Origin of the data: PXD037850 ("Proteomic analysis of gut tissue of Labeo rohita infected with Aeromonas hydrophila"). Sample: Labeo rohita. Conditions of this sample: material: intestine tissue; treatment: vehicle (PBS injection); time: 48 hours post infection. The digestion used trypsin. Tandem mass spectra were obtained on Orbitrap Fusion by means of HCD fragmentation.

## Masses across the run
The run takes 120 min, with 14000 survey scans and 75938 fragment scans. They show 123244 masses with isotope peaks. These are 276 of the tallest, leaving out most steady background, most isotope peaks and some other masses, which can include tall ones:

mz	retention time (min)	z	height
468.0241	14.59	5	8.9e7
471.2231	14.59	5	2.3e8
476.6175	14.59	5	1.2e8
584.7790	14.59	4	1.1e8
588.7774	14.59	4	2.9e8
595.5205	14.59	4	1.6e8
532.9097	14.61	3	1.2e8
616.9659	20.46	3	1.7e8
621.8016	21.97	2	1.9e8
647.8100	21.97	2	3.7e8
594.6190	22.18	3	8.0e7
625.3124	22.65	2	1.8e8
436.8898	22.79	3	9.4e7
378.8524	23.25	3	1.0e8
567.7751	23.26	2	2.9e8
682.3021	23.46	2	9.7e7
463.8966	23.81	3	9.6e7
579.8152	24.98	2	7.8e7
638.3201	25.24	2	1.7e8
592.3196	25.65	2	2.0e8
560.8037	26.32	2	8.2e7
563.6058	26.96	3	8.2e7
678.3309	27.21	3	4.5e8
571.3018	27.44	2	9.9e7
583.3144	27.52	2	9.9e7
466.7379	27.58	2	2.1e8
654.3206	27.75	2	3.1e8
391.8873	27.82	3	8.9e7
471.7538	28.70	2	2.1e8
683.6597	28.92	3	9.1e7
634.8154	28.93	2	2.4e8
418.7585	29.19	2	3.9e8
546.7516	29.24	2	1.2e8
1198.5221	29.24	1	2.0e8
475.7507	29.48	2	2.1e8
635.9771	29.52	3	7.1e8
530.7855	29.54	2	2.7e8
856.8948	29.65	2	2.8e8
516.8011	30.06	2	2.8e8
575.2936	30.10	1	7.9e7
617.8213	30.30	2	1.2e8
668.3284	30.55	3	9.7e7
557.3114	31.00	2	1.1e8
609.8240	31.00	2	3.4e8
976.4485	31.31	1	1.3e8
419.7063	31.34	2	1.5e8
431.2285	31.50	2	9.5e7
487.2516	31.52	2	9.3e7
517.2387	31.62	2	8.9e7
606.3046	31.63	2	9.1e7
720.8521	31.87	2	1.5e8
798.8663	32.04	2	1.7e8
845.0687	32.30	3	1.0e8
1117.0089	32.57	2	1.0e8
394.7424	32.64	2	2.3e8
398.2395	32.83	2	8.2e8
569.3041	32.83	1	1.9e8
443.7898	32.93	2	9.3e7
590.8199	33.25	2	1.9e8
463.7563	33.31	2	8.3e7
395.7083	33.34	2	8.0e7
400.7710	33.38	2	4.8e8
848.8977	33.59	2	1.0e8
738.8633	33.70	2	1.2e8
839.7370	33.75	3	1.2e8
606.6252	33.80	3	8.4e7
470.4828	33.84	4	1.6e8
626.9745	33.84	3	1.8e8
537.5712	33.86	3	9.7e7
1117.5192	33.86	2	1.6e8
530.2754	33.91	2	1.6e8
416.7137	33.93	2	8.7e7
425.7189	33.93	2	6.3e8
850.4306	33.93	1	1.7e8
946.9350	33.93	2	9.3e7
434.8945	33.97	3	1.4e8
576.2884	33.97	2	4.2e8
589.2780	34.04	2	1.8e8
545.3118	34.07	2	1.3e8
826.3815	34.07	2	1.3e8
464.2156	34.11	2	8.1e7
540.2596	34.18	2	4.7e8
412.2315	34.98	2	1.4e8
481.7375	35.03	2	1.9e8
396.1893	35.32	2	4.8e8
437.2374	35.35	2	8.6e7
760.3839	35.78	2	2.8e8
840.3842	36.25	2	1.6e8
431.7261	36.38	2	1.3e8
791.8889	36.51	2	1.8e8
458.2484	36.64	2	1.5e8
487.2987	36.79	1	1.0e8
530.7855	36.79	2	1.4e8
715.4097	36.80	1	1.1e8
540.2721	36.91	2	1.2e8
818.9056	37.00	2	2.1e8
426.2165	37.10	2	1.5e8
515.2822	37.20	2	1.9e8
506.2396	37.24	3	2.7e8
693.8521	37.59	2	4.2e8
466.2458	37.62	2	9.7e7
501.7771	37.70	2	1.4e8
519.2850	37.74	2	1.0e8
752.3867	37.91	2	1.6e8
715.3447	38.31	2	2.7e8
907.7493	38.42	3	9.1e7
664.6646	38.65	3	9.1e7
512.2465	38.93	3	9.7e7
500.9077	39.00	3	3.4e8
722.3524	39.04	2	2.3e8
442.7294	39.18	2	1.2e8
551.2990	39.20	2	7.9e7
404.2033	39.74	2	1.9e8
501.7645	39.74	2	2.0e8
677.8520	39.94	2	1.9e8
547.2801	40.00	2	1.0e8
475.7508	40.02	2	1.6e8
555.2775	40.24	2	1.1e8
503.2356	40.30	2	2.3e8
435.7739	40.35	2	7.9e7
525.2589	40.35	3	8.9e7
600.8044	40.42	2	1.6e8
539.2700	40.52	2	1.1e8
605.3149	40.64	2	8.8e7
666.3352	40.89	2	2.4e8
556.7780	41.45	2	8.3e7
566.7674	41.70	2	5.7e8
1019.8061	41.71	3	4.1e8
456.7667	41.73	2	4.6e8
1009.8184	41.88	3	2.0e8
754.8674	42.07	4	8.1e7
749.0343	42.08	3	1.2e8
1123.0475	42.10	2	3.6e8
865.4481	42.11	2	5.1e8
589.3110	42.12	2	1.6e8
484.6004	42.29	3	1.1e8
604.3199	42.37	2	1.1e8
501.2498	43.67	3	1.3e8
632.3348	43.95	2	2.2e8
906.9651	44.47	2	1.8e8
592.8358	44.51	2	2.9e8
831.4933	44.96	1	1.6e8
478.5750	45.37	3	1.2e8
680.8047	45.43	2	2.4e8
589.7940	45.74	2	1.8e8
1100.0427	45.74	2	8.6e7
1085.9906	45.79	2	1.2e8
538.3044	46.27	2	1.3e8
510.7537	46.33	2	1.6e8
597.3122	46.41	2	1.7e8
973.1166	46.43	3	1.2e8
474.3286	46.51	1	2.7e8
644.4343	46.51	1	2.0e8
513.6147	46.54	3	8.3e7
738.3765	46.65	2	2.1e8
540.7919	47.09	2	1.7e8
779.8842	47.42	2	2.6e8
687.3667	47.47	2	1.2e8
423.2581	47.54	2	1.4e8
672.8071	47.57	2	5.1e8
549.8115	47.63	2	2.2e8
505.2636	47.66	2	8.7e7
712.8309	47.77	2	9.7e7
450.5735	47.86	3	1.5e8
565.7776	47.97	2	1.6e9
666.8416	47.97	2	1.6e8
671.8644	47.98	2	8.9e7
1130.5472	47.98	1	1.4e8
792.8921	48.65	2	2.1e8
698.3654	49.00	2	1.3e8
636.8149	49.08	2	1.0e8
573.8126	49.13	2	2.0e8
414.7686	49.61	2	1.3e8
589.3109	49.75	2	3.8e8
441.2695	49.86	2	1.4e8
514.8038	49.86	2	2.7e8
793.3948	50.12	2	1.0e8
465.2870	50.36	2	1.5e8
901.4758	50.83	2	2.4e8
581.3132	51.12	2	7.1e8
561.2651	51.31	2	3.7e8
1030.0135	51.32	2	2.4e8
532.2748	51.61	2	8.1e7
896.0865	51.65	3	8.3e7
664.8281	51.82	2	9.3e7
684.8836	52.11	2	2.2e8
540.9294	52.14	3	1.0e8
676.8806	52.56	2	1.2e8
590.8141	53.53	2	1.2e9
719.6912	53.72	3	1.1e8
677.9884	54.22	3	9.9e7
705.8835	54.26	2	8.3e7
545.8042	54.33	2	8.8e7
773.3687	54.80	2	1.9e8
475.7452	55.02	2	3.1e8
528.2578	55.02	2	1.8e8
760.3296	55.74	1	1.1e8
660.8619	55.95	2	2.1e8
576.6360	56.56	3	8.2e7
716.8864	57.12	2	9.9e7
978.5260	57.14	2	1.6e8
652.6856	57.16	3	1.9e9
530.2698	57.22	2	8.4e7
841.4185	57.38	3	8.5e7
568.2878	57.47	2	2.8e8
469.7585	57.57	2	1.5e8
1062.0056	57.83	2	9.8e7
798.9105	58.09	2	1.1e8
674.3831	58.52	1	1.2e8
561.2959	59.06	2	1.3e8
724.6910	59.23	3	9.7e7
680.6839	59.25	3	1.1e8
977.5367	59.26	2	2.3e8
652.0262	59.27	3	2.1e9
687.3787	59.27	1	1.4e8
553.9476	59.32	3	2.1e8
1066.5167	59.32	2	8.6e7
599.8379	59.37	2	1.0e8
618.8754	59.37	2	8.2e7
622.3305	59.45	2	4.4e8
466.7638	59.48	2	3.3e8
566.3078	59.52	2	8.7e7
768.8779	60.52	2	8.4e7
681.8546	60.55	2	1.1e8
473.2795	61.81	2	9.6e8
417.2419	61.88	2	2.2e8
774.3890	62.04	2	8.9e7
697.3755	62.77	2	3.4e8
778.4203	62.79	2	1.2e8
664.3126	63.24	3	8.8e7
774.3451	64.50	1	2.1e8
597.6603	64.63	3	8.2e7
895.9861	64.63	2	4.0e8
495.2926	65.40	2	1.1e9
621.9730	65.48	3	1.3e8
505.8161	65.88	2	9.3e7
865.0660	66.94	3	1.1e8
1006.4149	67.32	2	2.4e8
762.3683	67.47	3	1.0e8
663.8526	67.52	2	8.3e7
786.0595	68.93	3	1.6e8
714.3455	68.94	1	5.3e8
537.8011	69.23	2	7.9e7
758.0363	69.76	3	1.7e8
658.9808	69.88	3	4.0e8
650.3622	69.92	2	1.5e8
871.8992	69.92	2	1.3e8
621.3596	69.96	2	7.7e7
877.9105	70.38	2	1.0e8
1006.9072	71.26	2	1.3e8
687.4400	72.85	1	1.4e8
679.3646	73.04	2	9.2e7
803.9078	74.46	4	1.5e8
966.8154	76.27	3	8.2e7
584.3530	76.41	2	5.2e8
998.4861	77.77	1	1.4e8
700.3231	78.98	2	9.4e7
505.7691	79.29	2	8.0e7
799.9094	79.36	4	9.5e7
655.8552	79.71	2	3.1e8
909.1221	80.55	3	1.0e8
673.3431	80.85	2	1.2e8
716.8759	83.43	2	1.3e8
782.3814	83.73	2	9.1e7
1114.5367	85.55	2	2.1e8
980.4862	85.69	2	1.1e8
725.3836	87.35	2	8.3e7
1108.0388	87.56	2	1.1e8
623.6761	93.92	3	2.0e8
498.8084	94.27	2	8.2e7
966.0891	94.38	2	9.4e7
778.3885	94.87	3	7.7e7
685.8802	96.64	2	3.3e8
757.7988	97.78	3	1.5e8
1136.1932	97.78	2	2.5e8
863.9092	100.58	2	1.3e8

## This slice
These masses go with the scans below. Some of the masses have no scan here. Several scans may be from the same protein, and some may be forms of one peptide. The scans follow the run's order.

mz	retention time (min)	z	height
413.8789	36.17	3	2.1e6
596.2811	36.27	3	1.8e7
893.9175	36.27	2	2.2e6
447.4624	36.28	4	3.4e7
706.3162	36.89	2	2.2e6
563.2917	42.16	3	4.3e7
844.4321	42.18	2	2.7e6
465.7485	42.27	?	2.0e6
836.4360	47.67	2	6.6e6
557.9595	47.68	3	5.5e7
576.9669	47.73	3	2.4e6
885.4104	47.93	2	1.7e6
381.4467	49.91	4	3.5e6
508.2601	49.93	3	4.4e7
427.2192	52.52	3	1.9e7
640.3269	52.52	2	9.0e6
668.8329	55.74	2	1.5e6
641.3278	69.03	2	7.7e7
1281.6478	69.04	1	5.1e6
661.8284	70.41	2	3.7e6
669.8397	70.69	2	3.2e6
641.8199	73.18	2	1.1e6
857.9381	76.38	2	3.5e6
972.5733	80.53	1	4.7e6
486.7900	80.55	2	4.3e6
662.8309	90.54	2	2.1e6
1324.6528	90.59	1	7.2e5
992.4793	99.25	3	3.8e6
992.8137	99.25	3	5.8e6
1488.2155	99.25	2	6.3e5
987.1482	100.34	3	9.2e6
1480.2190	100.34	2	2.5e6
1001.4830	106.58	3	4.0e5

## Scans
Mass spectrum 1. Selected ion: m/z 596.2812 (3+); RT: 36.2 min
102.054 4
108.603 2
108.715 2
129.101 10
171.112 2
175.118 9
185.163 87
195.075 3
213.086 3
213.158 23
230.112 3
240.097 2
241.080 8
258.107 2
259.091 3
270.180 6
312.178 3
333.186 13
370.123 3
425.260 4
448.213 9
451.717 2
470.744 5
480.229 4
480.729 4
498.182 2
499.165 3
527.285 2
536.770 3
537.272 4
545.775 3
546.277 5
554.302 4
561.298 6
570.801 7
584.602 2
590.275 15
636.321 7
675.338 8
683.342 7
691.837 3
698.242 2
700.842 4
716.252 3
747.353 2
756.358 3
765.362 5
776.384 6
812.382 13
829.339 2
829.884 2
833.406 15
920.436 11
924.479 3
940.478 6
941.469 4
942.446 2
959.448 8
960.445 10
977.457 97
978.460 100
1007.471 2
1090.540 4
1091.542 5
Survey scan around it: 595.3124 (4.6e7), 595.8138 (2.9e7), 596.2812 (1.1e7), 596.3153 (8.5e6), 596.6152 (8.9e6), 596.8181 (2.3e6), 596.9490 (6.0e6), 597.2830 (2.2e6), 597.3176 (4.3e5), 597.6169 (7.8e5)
Putative peptide: QEEEMSLKEEELHR, very strong, 99%
Fragment assignments:
102.054: immonium E
175.118: y1
230.112: a2
240.097: b2-H2O
241.080: b2-NH3
258.107: b2
312.178: y2
370.123: b3-NH3
425.260: y3
470.744: y7^2
498.182: b4-H2O
499.165: b4-NH3
527.285: y8^2
537.272: y4-NH3
554.302: y4
570.801: y9^2
590.275: precursor-H2O^3
636.321: y10^2
683.342: y5
691.837: y11-H2O^2
700.842: y11^2
716.252: b6-H2O
756.358: y12-H2O^2
765.362: y12^2
812.382: y6
829.339: b7-H2O
829.884: y13^2
940.478: y7
Likely also present: VIGSGTNLDSAR (2+), giving b2 213.158, b3 270.180, y3 333.186, y4 448.213, y5 561.298, y6 675.338, y7 776.384, y8 833.406, y9 920.436, y10 977.457, y11 1090.540

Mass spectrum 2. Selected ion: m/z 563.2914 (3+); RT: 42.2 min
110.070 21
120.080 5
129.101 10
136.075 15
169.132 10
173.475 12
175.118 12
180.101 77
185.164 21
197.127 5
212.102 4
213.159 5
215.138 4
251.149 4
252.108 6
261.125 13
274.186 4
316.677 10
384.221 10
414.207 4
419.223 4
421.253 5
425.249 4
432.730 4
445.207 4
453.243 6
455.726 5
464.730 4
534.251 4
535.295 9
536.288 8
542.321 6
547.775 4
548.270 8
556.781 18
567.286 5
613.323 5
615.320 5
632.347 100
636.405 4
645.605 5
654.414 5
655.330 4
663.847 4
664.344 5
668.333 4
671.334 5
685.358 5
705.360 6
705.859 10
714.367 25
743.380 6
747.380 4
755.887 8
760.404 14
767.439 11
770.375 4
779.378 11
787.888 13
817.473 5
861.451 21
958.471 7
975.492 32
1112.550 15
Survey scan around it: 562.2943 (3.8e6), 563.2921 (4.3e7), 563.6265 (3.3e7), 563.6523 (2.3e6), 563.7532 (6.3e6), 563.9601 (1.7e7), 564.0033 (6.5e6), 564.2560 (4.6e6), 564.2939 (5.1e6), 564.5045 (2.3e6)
Putative peptide: LM(ox)TTLHNTQPNFVR, very strong, 99%
Fragment assignments:
110.070: immonium H
120.080: immonium F
175.118: y1
197.127: b2-CH4SO
212.102: internal PN
215.138: internal TL
251.149: internal LH
252.108: internal HN
261.125: b2
274.186: y2
316.677: y5^2
414.207: b7^2
421.253: y3
445.207: b4-H2O
453.243: internal TTLH
455.726: b8-H2O^2
464.730: b8^2
535.295: y4
547.775: y9-H2O^2
548.270: y9-NH3^2
556.781: y9^2
613.323: y10^2
615.320: y5-NH3
632.347: y5
655.330: y11-NH3^2
663.847: y11^2
664.344: y11^2+i
705.360: y12-H2O^2
705.859: y12-NH3^2
714.367: y12^2
743.380: y6-NH3
755.887: y13-CH4SO^2
760.404: y6
779.378: y13-NH3^2
787.888: y13^2
861.451: y7
958.471: y8-NH3
975.492: y8
1112.550: y9

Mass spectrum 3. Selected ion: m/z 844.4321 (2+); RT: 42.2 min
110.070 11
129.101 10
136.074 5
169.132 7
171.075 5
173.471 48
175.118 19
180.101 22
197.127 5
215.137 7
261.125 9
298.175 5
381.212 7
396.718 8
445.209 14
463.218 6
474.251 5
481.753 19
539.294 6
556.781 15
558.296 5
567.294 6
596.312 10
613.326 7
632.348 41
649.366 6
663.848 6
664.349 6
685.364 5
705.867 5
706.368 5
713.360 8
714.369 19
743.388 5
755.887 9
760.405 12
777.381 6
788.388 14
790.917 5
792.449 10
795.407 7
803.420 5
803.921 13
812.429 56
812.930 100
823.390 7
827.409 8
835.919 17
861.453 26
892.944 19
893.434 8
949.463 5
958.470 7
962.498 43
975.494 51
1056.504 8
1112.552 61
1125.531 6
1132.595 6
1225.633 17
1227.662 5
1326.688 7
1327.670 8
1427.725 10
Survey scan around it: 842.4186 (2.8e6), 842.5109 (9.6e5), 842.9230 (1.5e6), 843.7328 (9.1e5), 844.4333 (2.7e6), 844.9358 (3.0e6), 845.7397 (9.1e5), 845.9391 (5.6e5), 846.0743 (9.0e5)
The same neutral mass as scan 2, at another charge and at about the same time. Shared peaks include that scan's y6, y7, y8, y9, y9^2, y10^2, y11^2 and y12^2.
Putative peptide: LM(ox)TTLHNTQPNFVR, very strong, 99%
Fragment assignments:
110.070: immonium H
175.118: y1
197.127: b2-CH4SO
215.137: internal TL
261.125: b2
298.175: b3-CH4SO
445.209: b4-H2O
463.218: b4
556.781: y9^2
558.296: b5-H2O
613.326: y10^2
632.348: y5
649.366: b6-CH4SO
663.848: y11^2
664.349: y11^2+i
685.364: a6
713.360: b6
714.369: y12^2
760.405: y6
812.429: precursor-CH4SO^2
812.930: precursor-CH4SO^2+i
827.409: b7
835.919: precursor-NH3^2
861.453: y7
958.470: y8-NH3
975.494: y8
1056.504: b9
1112.552: y9
1225.633: y10
1326.688: y11
1427.725: y12

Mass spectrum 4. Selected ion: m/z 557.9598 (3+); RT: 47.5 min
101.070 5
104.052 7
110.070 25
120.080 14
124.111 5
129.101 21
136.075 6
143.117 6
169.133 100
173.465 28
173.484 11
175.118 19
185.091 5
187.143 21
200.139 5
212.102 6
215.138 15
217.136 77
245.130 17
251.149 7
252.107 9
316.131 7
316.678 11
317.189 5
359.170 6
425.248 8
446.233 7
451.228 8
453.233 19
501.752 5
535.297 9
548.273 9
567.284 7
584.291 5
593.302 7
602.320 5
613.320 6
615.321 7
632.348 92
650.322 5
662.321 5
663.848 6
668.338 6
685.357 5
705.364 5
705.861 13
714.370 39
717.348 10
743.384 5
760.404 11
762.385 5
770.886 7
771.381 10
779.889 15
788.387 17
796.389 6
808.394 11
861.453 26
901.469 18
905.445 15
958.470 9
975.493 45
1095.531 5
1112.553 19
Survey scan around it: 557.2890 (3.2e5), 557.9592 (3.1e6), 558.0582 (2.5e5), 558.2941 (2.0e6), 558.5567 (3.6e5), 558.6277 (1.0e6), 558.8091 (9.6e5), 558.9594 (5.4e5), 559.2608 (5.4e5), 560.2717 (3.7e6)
Compared with scan 3, this peptide measures about 15.99 Da lighter. Shared peaks include that scan's y5, y6, y7, y8, y9, y10^2, y11^2 and y12^2. Moved by the same mass: that scan's b2 to 245.130.
Putative peptide: LMTTLHNTQPNFVR, very strong, 99%
Fragment assignments:
101.070: immonium Q
104.052: immonium M
110.070: immonium H
120.080: immonium F
175.118: y1
187.143: internal TL-CO
212.102: internal PN
215.138: internal TL
217.136: a2
245.130: b2
251.149: internal LH
252.107: internal HN
316.678: y5^2
359.170: internal PNF
535.297: y4
548.273: y9-NH3^2
613.320: y10^2
615.321: y5-NH3
632.348: y5
663.848: y11^2
705.364: y12-H2O^2
705.861: y12-NH3^2
714.370: y12^2
743.384: y6-NH3
760.404: y6
770.886: y13-H2O^2
771.381: y13-NH3^2
779.889: y13^2
861.453: y7
958.470: y8-NH3
975.493: y8
1095.531: y9-NH3
1112.553: y9

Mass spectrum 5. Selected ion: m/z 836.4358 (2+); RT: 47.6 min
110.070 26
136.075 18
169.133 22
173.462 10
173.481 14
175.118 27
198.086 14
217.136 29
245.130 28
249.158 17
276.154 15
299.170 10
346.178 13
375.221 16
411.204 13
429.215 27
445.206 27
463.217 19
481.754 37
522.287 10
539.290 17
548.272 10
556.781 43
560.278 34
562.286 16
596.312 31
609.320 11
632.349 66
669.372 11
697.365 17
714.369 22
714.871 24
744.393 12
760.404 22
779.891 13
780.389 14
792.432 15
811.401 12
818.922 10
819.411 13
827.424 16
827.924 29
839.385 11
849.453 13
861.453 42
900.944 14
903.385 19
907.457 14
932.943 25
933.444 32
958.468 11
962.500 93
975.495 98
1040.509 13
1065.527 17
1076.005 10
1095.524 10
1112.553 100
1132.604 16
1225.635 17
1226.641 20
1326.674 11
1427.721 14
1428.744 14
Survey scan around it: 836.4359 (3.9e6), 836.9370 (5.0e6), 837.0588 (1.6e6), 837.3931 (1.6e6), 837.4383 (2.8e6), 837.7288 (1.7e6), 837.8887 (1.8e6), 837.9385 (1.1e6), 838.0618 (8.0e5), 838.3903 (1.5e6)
Same neutral mass as scan 4, in a different charge state and at about the same time. The peaks in common include that scan's y1, y5, y6, y7, y8, y9, y12^2 and y13^2.
Putative peptide: LMTTLHNTQPNFVR, very strong, 99%
Fragment assignments:
110.070: immonium H
175.118: y1
217.136: a2
245.130: b2
346.178: b3
429.215: b4-H2O
548.272: y9-NH3^2
556.781: y9^2
560.278: b10-H2O^2
632.349: y5
669.372: a6
697.365: b6
714.369: y12^2
714.871: y12^2+i
760.404: y6
779.891: y13^2
780.389: y13^2+i
811.401: b7
827.424: precursor-H2O^2
827.924: precursor-NH3^2
861.453: y7
958.468: y8-NH3
975.495: y8
1040.509: b9
1095.524: y9-NH3
1112.553: y9
1225.635: y10
1226.641: y10+i
1326.674: y11
1427.721: y12

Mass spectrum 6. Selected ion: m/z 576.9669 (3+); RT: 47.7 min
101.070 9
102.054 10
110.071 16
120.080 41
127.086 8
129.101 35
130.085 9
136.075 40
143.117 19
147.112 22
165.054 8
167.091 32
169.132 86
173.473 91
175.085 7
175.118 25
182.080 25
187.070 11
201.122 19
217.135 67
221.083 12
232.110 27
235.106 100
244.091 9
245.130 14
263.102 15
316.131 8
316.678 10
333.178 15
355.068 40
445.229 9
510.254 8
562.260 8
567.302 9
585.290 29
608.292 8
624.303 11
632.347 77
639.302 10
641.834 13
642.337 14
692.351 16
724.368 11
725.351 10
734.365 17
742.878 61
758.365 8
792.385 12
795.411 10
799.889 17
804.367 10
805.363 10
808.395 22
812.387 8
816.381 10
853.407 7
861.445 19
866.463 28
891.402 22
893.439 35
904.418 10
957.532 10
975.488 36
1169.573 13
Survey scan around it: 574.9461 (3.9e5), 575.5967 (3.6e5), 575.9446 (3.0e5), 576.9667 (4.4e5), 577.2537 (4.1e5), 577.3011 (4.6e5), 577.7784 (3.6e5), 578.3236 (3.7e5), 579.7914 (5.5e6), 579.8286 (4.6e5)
Compared with scan 4, the neutral mass is about 57.02 Da heavier. The peaks in common include scan 4's b2, y1, y5, y5^2, y7 and y8. Moved by the same mass, divided by the ion's charge: scan 4's y9 to 1169.573, y10^2 to 641.834, y11^2 to 692.351, y12^2 to 742.878, y13^2 to 808.395.
Putative peptide: LMTTLH(cam)NTQPNFVR, strong, 90%
Fragment assignments:
101.070: immonium Q
110.071: immonium H
120.080: immonium F
175.118: y1
217.135: a2
245.130: b2
316.678: y5^2
585.290: y9^2
632.347: y5
641.834: y10^2
642.337: y10^2+i
692.351: y11^2
734.365: y12-NH3^2
742.878: y12^2
799.889: y13-NH3^2
808.395: y13^2
861.445: y7
975.488: y8
1169.573: y9

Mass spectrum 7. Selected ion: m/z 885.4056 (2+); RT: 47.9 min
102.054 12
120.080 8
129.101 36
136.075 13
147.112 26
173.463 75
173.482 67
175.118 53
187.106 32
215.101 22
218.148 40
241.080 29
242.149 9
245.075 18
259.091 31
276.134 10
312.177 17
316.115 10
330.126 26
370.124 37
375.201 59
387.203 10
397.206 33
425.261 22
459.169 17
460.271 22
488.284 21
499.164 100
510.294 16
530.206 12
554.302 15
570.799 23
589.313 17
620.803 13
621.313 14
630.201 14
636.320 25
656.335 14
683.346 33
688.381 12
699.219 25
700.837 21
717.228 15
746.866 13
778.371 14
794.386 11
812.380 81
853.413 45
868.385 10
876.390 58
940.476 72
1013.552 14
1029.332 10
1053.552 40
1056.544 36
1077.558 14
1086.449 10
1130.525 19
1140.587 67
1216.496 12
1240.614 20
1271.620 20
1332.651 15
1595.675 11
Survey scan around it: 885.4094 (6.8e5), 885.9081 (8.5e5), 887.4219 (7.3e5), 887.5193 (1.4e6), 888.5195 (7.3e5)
Compared with scan 1, the neutral mass is about 17.03 Da lighter. Shared peaks include that scan's y3, y4, y5, y6, y7, y9^2, y10^2 and y11^2. Moved by the same mass: that scan's b2 to 241.080.
Putative peptide: (pyro)-QEEEMSLKEEELHR, very strong, 99%
Fragment assignments:
102.054: immonium E
175.118: y1
241.080: b2
259.091: internal EE
312.177: y2
370.124: b3
425.261: y3
499.164: b4
554.302: y4
570.799: y9^2
630.201: b5
636.320: y10^2
683.346: y5
699.219: b6-H2O
700.837: y11^2
717.228: b6
794.386: y6-H2O
812.380: y6
876.390: precursor-H2O^2
940.476: y7
1053.552: y8
1140.587: y9
1216.496: b10
1271.620: y10
1595.675: b13
Likely also present: DVDEAYM(ox)NKVELEAK (2+), giving y1 147.112, b2 215.101, y2 218.148, b3 330.126, b4 459.169, y4 460.271, b5 530.206, y5 589.313, y6 688.381, y9 1077.558, y10 1240.614

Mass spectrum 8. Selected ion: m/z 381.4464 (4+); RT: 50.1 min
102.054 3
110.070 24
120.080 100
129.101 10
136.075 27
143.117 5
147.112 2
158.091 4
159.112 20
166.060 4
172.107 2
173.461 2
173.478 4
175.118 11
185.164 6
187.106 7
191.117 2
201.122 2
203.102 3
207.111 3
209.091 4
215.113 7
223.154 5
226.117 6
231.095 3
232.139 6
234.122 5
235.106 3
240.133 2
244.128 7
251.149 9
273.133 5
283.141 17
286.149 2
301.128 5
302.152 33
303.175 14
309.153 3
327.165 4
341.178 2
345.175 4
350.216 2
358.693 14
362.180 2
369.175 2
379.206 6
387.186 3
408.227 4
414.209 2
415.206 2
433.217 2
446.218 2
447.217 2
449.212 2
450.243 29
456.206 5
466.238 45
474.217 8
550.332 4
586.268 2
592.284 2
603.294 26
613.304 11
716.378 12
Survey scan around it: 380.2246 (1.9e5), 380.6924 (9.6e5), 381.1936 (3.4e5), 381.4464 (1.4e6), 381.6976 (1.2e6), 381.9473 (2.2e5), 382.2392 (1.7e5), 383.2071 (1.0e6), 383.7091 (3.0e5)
Putative peptide: DKTEFSVLHYAGR, very strong, 99%
Fragment assignments:
102.054: immonium E
110.070: immonium H
120.080: immonium F
136.075: immonium Y
158.091: y1-NH3
159.112: internal SV-CO
175.118: y1
187.106: internal SV
203.102: internal TE-CO
207.111: internal FS-CO
215.113: y2-NH3
223.154: internal LH-CO
226.117: b2-H2O
231.095: internal TE
232.139: y2
235.106: internal FS
244.128: b2
251.149: internal LH
273.133: internal HY-CO
286.149: y3-NH3
301.128: internal HY
302.152: y5^2
303.175: y3
327.165: b3-H2O
345.175: b3
350.216: internal VLH
358.693: y6^2
408.227: y7^2
414.209: internal LHY
446.218: a4
449.212: y4-NH3
456.206: b4-H2O
466.238: y4
474.217: b4
586.268: y5-NH3
603.294: y5
716.378: y6

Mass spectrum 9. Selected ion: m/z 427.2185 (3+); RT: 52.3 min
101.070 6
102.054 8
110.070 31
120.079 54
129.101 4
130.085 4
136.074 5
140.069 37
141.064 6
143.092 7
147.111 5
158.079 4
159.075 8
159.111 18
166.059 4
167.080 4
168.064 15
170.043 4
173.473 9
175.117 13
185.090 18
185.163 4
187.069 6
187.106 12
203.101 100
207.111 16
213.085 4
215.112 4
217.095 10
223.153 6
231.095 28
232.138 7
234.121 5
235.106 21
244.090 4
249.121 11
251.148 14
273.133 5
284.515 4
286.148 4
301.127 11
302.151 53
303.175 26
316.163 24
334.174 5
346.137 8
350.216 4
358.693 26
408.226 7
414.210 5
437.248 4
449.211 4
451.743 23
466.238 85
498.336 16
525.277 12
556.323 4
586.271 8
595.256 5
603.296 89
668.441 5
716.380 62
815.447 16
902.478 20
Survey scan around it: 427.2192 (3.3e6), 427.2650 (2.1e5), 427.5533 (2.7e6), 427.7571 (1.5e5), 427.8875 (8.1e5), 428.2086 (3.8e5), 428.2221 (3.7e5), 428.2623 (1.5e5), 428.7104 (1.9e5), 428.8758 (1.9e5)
Compared with scan 8, this peptide measures about 243.12 Da lighter. Shared peaks include that scan's y2, y3, y4, y5, y5^2, y6, y6^2 and y7^2. Moved by the same mass: scan 8's b4 to 231.095 (b2 here).
Putative peptide: TEFSVLHYAGR, very strong, 99%
Fragment assignments:
102.054: immonium E
110.070: immonium H
120.079: immonium F
136.074: immonium Y
159.111: internal SV-CO
175.117: y1
187.106: internal SV
203.101: a2
207.111: internal FS-CO
213.085: b2-H2O
215.112: y2-NH3
217.095: internal FS-H2O
223.153: internal LH-CO
231.095: b2
232.138: y2
235.106: internal FS
251.148: internal LH
273.133: internal HY-CO
286.148: y3-NH3
301.127: internal HY
302.151: y5^2
303.175: y3
316.163: internal FSV-H2O
334.174: internal FSV
350.216: internal VLH
358.693: y6^2
408.226: y7^2
414.210: internal LHY
437.248: internal SVLH
449.211: y4-NH3
451.743: y8^2
466.238: y4
525.277: y9^2
586.271: y5-NH3
603.296: y5
716.380: y6
815.447: y7
902.478: y8

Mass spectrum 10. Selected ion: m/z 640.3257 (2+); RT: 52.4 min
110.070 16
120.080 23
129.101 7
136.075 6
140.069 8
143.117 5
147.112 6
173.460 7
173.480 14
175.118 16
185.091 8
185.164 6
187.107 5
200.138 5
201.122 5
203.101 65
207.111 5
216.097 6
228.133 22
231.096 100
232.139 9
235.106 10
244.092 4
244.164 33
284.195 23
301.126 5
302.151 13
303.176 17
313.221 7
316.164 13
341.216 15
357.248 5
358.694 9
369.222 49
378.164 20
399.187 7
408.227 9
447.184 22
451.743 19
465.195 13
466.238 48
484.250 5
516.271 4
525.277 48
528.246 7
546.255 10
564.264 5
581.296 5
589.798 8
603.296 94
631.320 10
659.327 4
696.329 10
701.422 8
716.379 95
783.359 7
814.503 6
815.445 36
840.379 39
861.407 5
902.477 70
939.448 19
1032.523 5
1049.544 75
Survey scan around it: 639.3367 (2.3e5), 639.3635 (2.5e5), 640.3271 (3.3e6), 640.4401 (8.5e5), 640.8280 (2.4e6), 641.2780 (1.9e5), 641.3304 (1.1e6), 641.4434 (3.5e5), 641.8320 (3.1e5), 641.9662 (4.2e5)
The same neutral mass as scan 9, in a different charge state and at about the same time. The peaks in common include that scan's y5^2, y6, y6^2, y7, y7^2, y8, y8^2 and y9^2.
Putative peptide: TEFSVLHYAGR, very strong, 99%
Fragment assignments:
110.070: immonium H
120.080: immonium F
136.075: immonium Y
175.118: y1
187.107: internal SV
203.101: a2
207.111: internal FS-CO
231.096: b2
232.139: y2
235.106: internal FS
301.126: internal HY
302.151: y5^2
303.176: y3
358.694: y6^2
378.164: b3
408.227: y7^2
447.184: b4-H2O
451.743: y8^2
465.195: b4
466.238: y4
516.271: y9-H2O^2
525.277: y9^2
546.255: b5-H2O
564.264: b5
589.798: y10^2
603.296: y5
631.320: precursor-H2O^2
716.379: y6
815.445: y7
902.477: y8
1032.523: y9-NH3
1049.544: y9

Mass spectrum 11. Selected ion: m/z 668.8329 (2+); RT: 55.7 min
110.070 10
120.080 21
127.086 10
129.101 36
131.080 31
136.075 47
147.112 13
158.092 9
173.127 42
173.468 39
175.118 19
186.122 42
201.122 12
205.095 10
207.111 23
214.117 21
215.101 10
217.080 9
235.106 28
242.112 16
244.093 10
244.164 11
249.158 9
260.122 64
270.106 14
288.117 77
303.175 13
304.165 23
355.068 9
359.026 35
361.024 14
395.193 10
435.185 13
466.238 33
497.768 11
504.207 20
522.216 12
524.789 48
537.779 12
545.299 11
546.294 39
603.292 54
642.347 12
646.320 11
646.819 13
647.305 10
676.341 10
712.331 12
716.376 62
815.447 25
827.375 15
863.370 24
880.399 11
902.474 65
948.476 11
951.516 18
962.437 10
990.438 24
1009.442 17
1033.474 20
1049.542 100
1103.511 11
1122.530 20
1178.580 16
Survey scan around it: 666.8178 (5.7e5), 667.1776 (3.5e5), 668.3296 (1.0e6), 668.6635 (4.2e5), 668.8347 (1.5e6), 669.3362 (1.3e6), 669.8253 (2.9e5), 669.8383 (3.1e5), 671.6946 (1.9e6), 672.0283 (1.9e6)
Relative to scan 10, the neutral mass is about 57.01 Da heavier. Recurring here: that scan's y1, y3, y4, y5, y6, y7, y8 and y9. Moved by the same mass: scan 10's b2 to 288.117, b3 to 435.185, b4 to 522.216.
Putative peptide: (cam)-TEFSVLHYAGR, strong, 85%
Fragment assignments:
110.070: immonium H
120.080: immonium F
131.080: a1
136.075: immonium Y
158.092: y1-NH3
175.118: y1
207.111: internal FS-CO
235.106: internal FS
260.122: a2
270.106: b2-H2O
288.117: b2
303.175: y3
435.185: b3
466.238: y4
504.207: b4-H2O
522.216: b4
603.292: y5
716.376: y6
815.447: y7
902.474: y8
1049.542: y9
1178.580: y10

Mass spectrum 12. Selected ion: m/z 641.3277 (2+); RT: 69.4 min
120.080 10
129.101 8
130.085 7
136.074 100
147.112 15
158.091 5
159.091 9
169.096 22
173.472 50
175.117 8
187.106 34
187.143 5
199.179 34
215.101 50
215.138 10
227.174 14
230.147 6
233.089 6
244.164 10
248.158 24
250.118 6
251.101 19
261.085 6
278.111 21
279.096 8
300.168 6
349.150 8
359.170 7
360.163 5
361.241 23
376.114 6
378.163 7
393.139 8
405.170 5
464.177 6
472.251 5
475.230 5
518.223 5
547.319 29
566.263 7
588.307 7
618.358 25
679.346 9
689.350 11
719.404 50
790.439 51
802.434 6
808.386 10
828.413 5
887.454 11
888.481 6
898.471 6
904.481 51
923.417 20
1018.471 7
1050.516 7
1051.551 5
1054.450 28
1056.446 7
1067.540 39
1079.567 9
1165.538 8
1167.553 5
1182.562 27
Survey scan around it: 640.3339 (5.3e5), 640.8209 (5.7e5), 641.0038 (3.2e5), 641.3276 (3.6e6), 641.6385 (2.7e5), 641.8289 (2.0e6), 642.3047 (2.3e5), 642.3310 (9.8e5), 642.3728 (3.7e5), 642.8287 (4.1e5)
Putative peptide: VDYNATAWLTK, very strong, 99%
Fragment assignments:
129.101: y1-H2O
130.085: y1-NH3
136.074: immonium Y
147.112: y1
159.091: immonium W
187.106: a2
187.143: internal LT-CO
215.101: b2
215.138: internal LT
230.147: y2-H2O
248.158: y2
250.118: internal YN-CO
251.101: internal DY-CO
278.111: internal YN
279.096: internal DY
300.168: internal WL
349.150: internal YNA
359.170: internal TAW
361.241: y3
378.163: b3
393.139: internal DYN
464.177: internal DYNA
472.251: internal TAWL
547.319: y4
618.358: y5
719.404: y6
790.439: y7
887.454: y8-NH3
904.481: y8
1050.516: y9-NH3
1067.540: y9
1165.538: y10-NH3
1182.562: y10

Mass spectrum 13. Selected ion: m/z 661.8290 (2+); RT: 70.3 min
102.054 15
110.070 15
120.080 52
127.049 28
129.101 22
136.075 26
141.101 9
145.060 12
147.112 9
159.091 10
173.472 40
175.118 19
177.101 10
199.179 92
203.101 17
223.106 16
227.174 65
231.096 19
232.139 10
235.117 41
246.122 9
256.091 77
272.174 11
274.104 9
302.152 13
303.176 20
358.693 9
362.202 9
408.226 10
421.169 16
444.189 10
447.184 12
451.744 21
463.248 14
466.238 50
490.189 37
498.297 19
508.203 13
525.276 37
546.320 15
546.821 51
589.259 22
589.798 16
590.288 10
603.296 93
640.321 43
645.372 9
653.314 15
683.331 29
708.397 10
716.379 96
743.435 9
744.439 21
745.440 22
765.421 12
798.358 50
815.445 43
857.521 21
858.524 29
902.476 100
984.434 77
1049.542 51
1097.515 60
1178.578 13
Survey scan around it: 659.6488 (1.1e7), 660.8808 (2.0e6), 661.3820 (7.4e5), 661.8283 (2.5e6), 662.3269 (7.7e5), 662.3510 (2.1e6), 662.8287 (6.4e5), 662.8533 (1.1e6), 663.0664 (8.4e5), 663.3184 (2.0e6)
Against scan 11, this peptide measures about 14.01 Da lighter. The peaks in common include scan 11's y3, y4, y5, y6, y7, y8, y9 and y10. Moved by the same mass: scan 11's b2 to 274.104, b3 to 421.169, b4 to 508.203.
Putative peptide: (carb)-TEFSVLHYAGR, strong, 90%
Fragment assignments:
102.054: immonium E
110.070: immonium H
120.080: immonium F
136.075: immonium Y
145.060: b1
175.118: y1
232.139: y2
256.091: b2-H2O
274.104: b2
302.152: y5^2
303.176: y3
358.693: y6^2
408.226: y7^2
421.169: b3
451.744: y8^2
466.238: y4
490.189: b4-H2O
508.203: b4
525.276: y9^2
589.259: b5-H2O
589.798: y10^2
603.296: y5
653.314: precursor-NH3^2
716.379: y6
815.445: y7
902.476: y8
1049.542: y9
1178.578: y10

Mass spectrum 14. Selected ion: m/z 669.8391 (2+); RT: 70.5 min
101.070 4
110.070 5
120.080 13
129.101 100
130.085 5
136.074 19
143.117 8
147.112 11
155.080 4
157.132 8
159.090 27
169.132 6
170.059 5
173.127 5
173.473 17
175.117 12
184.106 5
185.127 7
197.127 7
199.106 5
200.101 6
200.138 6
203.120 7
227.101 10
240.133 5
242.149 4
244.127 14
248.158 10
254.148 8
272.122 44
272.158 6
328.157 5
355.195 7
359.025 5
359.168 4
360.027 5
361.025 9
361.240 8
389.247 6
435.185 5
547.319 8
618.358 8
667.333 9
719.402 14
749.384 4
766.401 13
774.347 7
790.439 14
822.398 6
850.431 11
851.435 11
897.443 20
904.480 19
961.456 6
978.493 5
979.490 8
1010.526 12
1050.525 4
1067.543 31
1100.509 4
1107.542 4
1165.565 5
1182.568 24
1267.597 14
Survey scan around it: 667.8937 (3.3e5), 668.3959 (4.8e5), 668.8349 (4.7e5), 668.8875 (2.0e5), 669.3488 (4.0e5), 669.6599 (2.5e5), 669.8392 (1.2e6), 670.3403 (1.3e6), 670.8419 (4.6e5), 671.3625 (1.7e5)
Relative to scan 12, the neutral mass is about 57.02 Da heavier. Shared peaks include that scan's y3, y4, y5, y6, y7, y8, y9 and y10. Moved by the same mass: scan 12's b2 to 272.122, b3 to 435.185.
Putative peptide: (cam)-VDYNATAWLTK, strong, 85%
Fragment assignments:
129.101: a1
130.085: y1-NH3
136.074: immonium Y
147.112: y1
159.090: immonium W
244.127: a2
248.158: y2
272.122: b2
359.168: internal TAW
361.240: y3
435.185: b3
547.319: y4
618.358: y5
719.402: y6
790.439: y7
904.480: y8
1050.525: y9-NH3
1067.543: y9
1182.568: y10

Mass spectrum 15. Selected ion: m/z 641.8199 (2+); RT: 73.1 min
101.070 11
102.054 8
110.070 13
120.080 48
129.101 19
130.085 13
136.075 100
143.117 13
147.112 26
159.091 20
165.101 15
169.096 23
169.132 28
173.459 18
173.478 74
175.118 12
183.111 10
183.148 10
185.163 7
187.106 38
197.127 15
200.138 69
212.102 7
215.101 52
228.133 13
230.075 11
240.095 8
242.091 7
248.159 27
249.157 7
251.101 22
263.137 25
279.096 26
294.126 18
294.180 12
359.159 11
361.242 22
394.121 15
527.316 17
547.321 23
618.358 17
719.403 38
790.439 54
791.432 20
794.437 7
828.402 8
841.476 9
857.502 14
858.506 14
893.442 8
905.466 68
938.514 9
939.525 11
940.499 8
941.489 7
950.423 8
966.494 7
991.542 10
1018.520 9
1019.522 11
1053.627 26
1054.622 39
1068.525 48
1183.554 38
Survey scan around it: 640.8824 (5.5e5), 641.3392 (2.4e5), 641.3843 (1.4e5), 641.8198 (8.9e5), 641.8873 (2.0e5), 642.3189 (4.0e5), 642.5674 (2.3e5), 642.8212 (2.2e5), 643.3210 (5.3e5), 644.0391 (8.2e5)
Relative to scan 12, the neutral mass is about 0.98 Da heavier. Recurring here: scan 12's b2, y1, y2, y3, y4, y5, y6 and y7. Moved by the same mass: that scan's y8 to 905.466, y9 to 1068.525, y10 to 1183.554.
Putative peptide: VDYN(deam)ATAWLTK, very strong, 99%
Fragment assignments:
129.101: y1-H2O
130.085: y1-NH3
136.075: immonium Y
147.112: y1
159.091: immonium W
187.106: a2
215.101: b2
248.159: y2
251.101: internal DY-CO
279.096: internal DY
361.242: y3
394.121: internal DYN(deam)
547.321: y4
618.358: y5
719.403: y6
790.439: y7
905.466: y8
1068.525: y9
1183.554: y10

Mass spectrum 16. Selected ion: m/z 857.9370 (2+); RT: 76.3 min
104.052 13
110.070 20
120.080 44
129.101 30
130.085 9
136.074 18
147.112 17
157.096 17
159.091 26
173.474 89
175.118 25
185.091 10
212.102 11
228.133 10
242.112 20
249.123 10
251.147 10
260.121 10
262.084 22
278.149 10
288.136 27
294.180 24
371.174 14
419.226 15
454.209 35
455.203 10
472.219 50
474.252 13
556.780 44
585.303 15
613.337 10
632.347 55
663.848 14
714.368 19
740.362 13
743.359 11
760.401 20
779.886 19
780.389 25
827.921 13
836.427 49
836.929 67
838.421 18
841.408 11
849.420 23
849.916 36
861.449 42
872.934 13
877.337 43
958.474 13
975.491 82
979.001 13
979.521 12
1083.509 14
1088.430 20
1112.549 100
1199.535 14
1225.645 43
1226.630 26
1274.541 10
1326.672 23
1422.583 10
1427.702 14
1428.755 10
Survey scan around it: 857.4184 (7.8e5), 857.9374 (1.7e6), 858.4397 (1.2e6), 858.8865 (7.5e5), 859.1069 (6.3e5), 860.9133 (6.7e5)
Compared with scan 6, this peptide measures about 14.02 Da lighter. Recurring here: scan 6's y1, y5, y7 and y8.
Putative peptide: (carb)-LMTTLHNTQPNFVR, strong, 85%
Fragment assignments:
104.052: immonium M
110.070: immonium H
120.080: immonium F
129.101: a1
157.096: b1
175.118: y1
212.102: internal PN
251.147: internal LH
288.136: b2
371.174: b3-H2O
472.219: b4-H2O
556.780: y9^2
585.303: b5-H2O
632.347: y5
663.848: y11^2
714.368: y12^2
740.362: b6
760.401: y6
779.886: y13^2
780.389: y13^2+i
849.420: precursor-NH3^2
849.916: precursor-NH3^2+i
861.449: y7
958.474: y8-NH3
975.491: y8
1083.509: b9
1112.549: y9
1225.645: y10
1326.672: y11

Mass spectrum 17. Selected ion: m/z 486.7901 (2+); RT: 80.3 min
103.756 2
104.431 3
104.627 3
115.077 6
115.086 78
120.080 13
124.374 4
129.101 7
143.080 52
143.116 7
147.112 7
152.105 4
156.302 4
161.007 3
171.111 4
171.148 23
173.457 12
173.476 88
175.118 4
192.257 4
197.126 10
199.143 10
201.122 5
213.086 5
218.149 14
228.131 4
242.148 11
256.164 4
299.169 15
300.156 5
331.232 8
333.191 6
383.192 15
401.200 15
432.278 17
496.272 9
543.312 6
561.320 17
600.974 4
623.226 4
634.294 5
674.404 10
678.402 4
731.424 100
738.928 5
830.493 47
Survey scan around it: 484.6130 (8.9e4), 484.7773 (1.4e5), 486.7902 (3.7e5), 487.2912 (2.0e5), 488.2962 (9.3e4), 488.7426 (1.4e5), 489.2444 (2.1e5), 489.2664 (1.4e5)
Putative peptide: (carb)-VVGLETIAK, strong, 90%
Fragment assignments:
115.086: a1
129.101: y1-H2O
143.080: b1
143.116: internal GL-CO
147.112: y1
171.111: internal GL
201.122: y2-NH3
218.149: y2
242.148: b2
299.169: b3
300.156: internal GLE
331.232: y3
401.200: internal GLET
432.278: y4
543.312: y5-H2O
561.320: y5
674.404: y6
731.424: y7
830.493: y8

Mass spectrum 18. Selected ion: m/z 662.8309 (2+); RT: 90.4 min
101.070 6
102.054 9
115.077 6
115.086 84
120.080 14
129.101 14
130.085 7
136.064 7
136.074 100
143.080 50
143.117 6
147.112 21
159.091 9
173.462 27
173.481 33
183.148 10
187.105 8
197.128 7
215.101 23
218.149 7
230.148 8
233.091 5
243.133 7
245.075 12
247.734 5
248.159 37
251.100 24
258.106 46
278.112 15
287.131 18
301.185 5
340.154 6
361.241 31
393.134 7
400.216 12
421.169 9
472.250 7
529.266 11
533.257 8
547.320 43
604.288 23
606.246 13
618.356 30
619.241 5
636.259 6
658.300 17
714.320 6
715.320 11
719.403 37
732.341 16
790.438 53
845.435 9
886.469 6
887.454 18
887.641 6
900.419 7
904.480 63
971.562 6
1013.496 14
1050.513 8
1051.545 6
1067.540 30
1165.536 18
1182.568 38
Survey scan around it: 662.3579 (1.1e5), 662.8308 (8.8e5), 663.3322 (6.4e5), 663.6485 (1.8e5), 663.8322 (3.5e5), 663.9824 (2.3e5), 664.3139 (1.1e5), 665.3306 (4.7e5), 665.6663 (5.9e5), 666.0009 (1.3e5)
Compared with scan 14, this peptide measures about 14.02 Da lighter. Shared peaks include scan 14's y3, y4, y5, y6, y7, y8, y9 and y10. Moved by the same mass: that scan's b2 to 258.106, b3 to 421.169.
Putative peptide: (carb)-VDYNATAWLTK, strong, 90%
Fragment assignments:
115.086: a1
129.101: y1-H2O
130.085: y1-NH3
136.074: immonium Y
143.080: b1
147.112: y1
159.091: immonium W
230.148: y2-H2O
248.159: y2
258.106: b2
278.112: internal YN
287.131: internal NAT
361.241: y3
421.169: b3
472.250: internal TAWL
547.320: y4
606.246: b5
618.356: y5
719.403: y6
790.438: y7
886.469: y8-H2O
887.454: y8-NH3
904.480: y8
1050.513: y9-NH3
1067.540: y9
1165.536: y10-NH3
1182.568: y10

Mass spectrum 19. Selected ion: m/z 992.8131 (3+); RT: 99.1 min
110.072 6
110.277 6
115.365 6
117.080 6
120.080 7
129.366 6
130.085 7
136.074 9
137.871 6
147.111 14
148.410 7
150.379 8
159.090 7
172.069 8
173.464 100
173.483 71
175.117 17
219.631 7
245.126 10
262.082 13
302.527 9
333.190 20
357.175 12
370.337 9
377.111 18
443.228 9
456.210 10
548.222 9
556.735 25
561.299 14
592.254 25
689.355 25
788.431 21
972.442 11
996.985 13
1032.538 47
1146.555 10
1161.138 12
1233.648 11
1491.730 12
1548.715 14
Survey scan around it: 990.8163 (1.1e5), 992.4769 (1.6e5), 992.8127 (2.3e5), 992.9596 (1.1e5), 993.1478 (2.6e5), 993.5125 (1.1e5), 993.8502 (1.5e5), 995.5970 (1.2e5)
Putative peptide: NM(ox)DPLNDNVTALLNNSSNPFVQDLWK picked at isotope +1, strong, 90%
Fragment assignments:
120.080: immonium F
130.085: y1-NH3
147.111: y1
159.090: immonium W
262.082: b2
333.190: y2
357.175: internal QDL
377.111: b3
561.299: y4
689.355: y5
788.431: y6
1032.538: y8
1548.715: y13

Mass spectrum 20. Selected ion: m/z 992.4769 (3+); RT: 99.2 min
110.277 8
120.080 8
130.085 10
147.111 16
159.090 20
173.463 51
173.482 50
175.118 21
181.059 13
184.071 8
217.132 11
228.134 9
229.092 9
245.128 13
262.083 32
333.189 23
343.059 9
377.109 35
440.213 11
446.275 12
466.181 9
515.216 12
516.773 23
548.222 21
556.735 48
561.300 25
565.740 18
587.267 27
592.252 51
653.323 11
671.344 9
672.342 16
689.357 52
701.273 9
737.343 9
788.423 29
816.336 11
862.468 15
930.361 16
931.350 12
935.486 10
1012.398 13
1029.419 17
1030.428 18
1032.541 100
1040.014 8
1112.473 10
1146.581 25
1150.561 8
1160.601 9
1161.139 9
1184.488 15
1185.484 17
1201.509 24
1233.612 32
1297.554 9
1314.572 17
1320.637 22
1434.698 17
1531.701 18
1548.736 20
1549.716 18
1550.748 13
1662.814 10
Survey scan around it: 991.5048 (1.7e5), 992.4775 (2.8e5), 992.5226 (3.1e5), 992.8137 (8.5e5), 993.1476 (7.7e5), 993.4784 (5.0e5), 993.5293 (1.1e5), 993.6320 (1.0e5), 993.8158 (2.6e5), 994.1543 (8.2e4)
Putative peptide: NM(ox)DPLNDNVTALLNNSSNPFVQDLWK, very strong, 99%
Fragment assignments:
120.080: immonium F
130.085: y1-NH3
147.111: y1
159.090: immonium W
217.132: internal PF-CO
228.134: internal LN
229.092: internal NN
245.128: internal PF
262.083: b2
333.189: y2
377.109: b3
440.213: internal DPLN
446.275: y3
516.773: y8^2
561.300: y4
653.323: internal PLNDNV
671.344: y5-H2O
689.357: y5
788.423: y6
930.361: b8
935.486: y7
1012.398: b9-NH3
1029.419: b9
1030.428: b9+i
1032.541: y8
1112.473: b10-H2O
1146.581: y9
1184.488: b11-NH3
1185.484: b11-NH3+i
1201.509: b11
1233.612: y10
1297.554: b12-NH3
1314.572: b12
1320.637: y11
1434.698: y12
1531.701: y13-NH3
1548.736: y13

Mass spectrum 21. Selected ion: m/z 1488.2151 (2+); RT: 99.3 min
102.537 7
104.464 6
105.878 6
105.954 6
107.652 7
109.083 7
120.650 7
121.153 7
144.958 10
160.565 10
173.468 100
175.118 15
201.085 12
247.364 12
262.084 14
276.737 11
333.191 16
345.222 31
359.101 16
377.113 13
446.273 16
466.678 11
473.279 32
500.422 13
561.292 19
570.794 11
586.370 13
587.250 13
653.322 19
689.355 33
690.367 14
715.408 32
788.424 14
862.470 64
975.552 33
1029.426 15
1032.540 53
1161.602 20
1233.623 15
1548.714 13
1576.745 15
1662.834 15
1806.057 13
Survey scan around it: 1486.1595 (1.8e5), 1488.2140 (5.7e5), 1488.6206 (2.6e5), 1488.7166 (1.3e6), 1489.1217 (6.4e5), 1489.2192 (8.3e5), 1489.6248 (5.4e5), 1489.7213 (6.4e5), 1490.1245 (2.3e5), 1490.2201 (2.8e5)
The same neutral mass as scan 20, in a different charge state and at about the same time. The peaks in common include scan 20's y2, y3, y4, y5, y6, y8, y10 and y13.
Putative peptide: NM(ox)DPLNDNVTALLNNSSNPFVQDLWK, strong, 90%
Fragment assignments:
262.084: b2
333.191: y2
359.101: b3-H2O
377.113: b3
446.273: y3
561.292: y4
587.250: b5
653.322: internal PLNDNV
689.355: y5
788.424: y6
1029.426: b9
1032.540: y8
1233.623: y10
1548.714: y13

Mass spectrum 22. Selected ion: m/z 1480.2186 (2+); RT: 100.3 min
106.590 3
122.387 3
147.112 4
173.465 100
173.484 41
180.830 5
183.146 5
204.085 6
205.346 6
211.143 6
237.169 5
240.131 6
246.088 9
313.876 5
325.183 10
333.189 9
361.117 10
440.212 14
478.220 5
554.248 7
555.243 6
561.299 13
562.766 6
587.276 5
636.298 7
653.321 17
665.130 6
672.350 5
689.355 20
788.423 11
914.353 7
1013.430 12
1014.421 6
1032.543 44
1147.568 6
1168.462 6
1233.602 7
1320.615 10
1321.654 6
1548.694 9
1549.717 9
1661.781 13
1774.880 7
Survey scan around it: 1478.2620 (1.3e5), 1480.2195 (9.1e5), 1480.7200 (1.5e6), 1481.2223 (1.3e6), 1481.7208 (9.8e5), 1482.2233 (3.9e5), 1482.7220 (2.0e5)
Relative to scan 20, the neutral mass is about 15.99 Da lighter. The peaks in common include scan 20's y1, y2, y4, y5, y6, y8 and y10. Moved by the same mass: scan 20's b3 to 361.117, b9 to 1013.430.
Putative peptide: NMDPLNDNVTALLNNSSNPFVQDLWK, strong, 90%
Fragment assignments:
147.112: y1
246.088: b2
325.183: internal PLN
333.189: y2
361.117: b3
440.212: internal DPLN
554.248: internal PLNDN
561.299: y4
587.276: internal PFVQD
653.321: internal PLNDNV
689.355: y5
788.423: y6
914.353: b8
1013.430: b9
1032.543: y8
1233.602: y10
1774.880: y15

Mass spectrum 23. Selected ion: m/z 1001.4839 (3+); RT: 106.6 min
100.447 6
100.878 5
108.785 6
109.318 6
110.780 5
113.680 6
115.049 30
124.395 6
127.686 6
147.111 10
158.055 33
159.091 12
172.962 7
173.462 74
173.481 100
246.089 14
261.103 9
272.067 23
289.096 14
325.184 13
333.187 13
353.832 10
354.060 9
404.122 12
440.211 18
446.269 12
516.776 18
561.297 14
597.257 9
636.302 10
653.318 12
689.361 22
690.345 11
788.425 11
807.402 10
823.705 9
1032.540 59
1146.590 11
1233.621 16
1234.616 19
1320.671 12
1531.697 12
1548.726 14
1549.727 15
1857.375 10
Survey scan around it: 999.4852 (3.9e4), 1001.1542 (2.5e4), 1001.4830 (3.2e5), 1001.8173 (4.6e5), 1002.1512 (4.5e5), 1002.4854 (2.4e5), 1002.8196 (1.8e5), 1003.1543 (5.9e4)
Relative to scan 22, the neutral mass is about 43.01 Da heavier. The peaks in common include scan 22's y1, y2, y4, y5, y6, y8 and y10. Moved by the same mass: that scan's b2 to 289.096, b3 to 404.122.
Putative peptide: (carb)-NMDPLNDNVTALLNNSSNPFVQDLWK, moderate, 80%
Fragment assignments:
147.111: y1
158.055: b1
159.091: immonium W
261.103: a2
272.067: b2-NH3
289.096: b2
325.184: internal PLN
333.187: y2
404.122: b3
440.211: internal DPLN
446.269: y3
516.776: y8^2
561.297: y4
653.318: internal PLNDNV
689.361: y5
788.425: y6
1032.540: y8
1146.590: y9
1233.621: y10
1234.616: y10+i
1320.671: y11
1531.697: y13-NH3
1548.726: y13
1549.727: y13+i

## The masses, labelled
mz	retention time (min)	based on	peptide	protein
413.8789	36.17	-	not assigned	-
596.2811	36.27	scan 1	QEEEMSLKEEELHR	Myosin-11-like isoform X1 (A0A498NNZ3)
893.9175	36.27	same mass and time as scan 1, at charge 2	QEEEMSLKEEELHR	Myosin-11-like isoform X1 (A0A498NNZ3)
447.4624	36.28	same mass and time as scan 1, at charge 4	QEEEMSLKEEELHR	Myosin-11-like isoform X1 (A0A498NNZ3)
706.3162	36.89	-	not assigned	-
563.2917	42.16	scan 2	LM(ox)TTLHNTQPNFVR	Myosin-11-like isoform X1 (A0A498NNZ3)
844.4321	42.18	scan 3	LM(ox)TTLHNTQPNFVR	Myosin-11-like isoform X1 (A0A498NNZ3)
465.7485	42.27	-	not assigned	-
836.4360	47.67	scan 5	LMTTLHNTQPNFVR	Myosin-11-like isoform X1 (A0A498NNZ3)
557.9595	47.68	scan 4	LMTTLHNTQPNFVR	Myosin-11-like isoform X1 (A0A498NNZ3)
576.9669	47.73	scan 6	LMTTLH(cam)NTQPNFVR	Myosin-11-like isoform X1 (A0A498NNZ3)
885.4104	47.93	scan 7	(pyro)-QEEEMSLKEEELHR	Myosin-11-like isoform X1 (A0A498NNZ3)
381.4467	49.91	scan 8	DKTEFSVLHYAGR	Myosin-11-like isoform X1 (A0A498NNZ3)
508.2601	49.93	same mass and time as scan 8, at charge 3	DKTEFSVLHYAGR	Myosin-11-like isoform X1 (A0A498NNZ3)
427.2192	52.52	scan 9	TEFSVLHYAGR	Myosin-11-like isoform X1 (A0A498NNZ3)
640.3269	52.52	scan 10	TEFSVLHYAGR	Myosin-11-like isoform X1 (A0A498NNZ3)
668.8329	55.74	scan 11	(cam)-TEFSVLHYAGR	Myosin-11-like isoform X1 (A0A498NNZ3)
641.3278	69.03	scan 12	VDYNATAWLTK	Myosin-11-like isoform X1 (A0A498NNZ3)
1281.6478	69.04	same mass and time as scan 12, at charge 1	VDYNATAWLTK	Myosin-11-like isoform X1 (A0A498NNZ3)
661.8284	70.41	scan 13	(carb)-TEFSVLHYAGR	Myosin-11-like isoform X1 (A0A498NNZ3)
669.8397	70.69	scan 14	(cam)-VDYNATAWLTK	Myosin-11-like isoform X1 (A0A498NNZ3)
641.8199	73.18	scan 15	VDYN(deam)ATAWLTK	Myosin-11-like isoform X1 (A0A498NNZ3)
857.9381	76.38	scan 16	(carb)-LMTTLHNTQPNFVR	Myosin-11-like isoform X1 (A0A498NNZ3)
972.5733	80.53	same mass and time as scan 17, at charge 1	(carb)-VVGLETIAK	Myosin-11-like isoform X1 (A0A498NNZ3)
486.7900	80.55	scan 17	(carb)-VVGLETIAK	Myosin-11-like isoform X1 (A0A498NNZ3)
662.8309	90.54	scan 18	(carb)-VDYNATAWLTK	Myosin-11-like isoform X1 (A0A498NNZ3)
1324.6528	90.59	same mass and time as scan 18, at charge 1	(carb)-VDYNATAWLTK	Myosin-11-like isoform X1 (A0A498NNZ3)
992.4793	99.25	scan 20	NM(ox)DPLNDNVTALLNNSSNPFVQDLWK	Myosin-11-like isoform X1 (A0A498NNZ3)
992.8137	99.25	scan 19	NM(ox)DPLNDNVTALLNNSSNPFVQDLWK picked at isotope +1	Myosin-11-like isoform X1 (A0A498NNZ3)
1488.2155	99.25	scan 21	NM(ox)DPLNDNVTALLNNSSNPFVQDLWK	Myosin-11-like isoform X1 (A0A498NNZ3)
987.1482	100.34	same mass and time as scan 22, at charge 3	NMDPLNDNVTALLNNSSNPFVQDLWK	Myosin-11-like isoform X1 (A0A498NNZ3)
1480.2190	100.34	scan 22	NMDPLNDNVTALLNNSSNPFVQDLWK	Myosin-11-like isoform X1 (A0A498NNZ3)
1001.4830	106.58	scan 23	(carb)-NMDPLNDNVTALLNNSSNPFVQDLWK (uncertain)	Myosin-11-like isoform X1 (A0A498NNZ3), if the peptide is right

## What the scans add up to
- Scans 1, 2, 3, 4, 5, 6, 7, 8, 9, 10, 11, 12, 13, 14, 15, 16, 17, 18, 19, 20, 21 and 22: 7 peptides of Myosin-11-like isoform X1 (ROHU_015601, A0A498NNZ3). These scans cover residues 511-560, 565-573, 604-617 and 726-739 of its 1816 residues. Scan 23 may belong here too.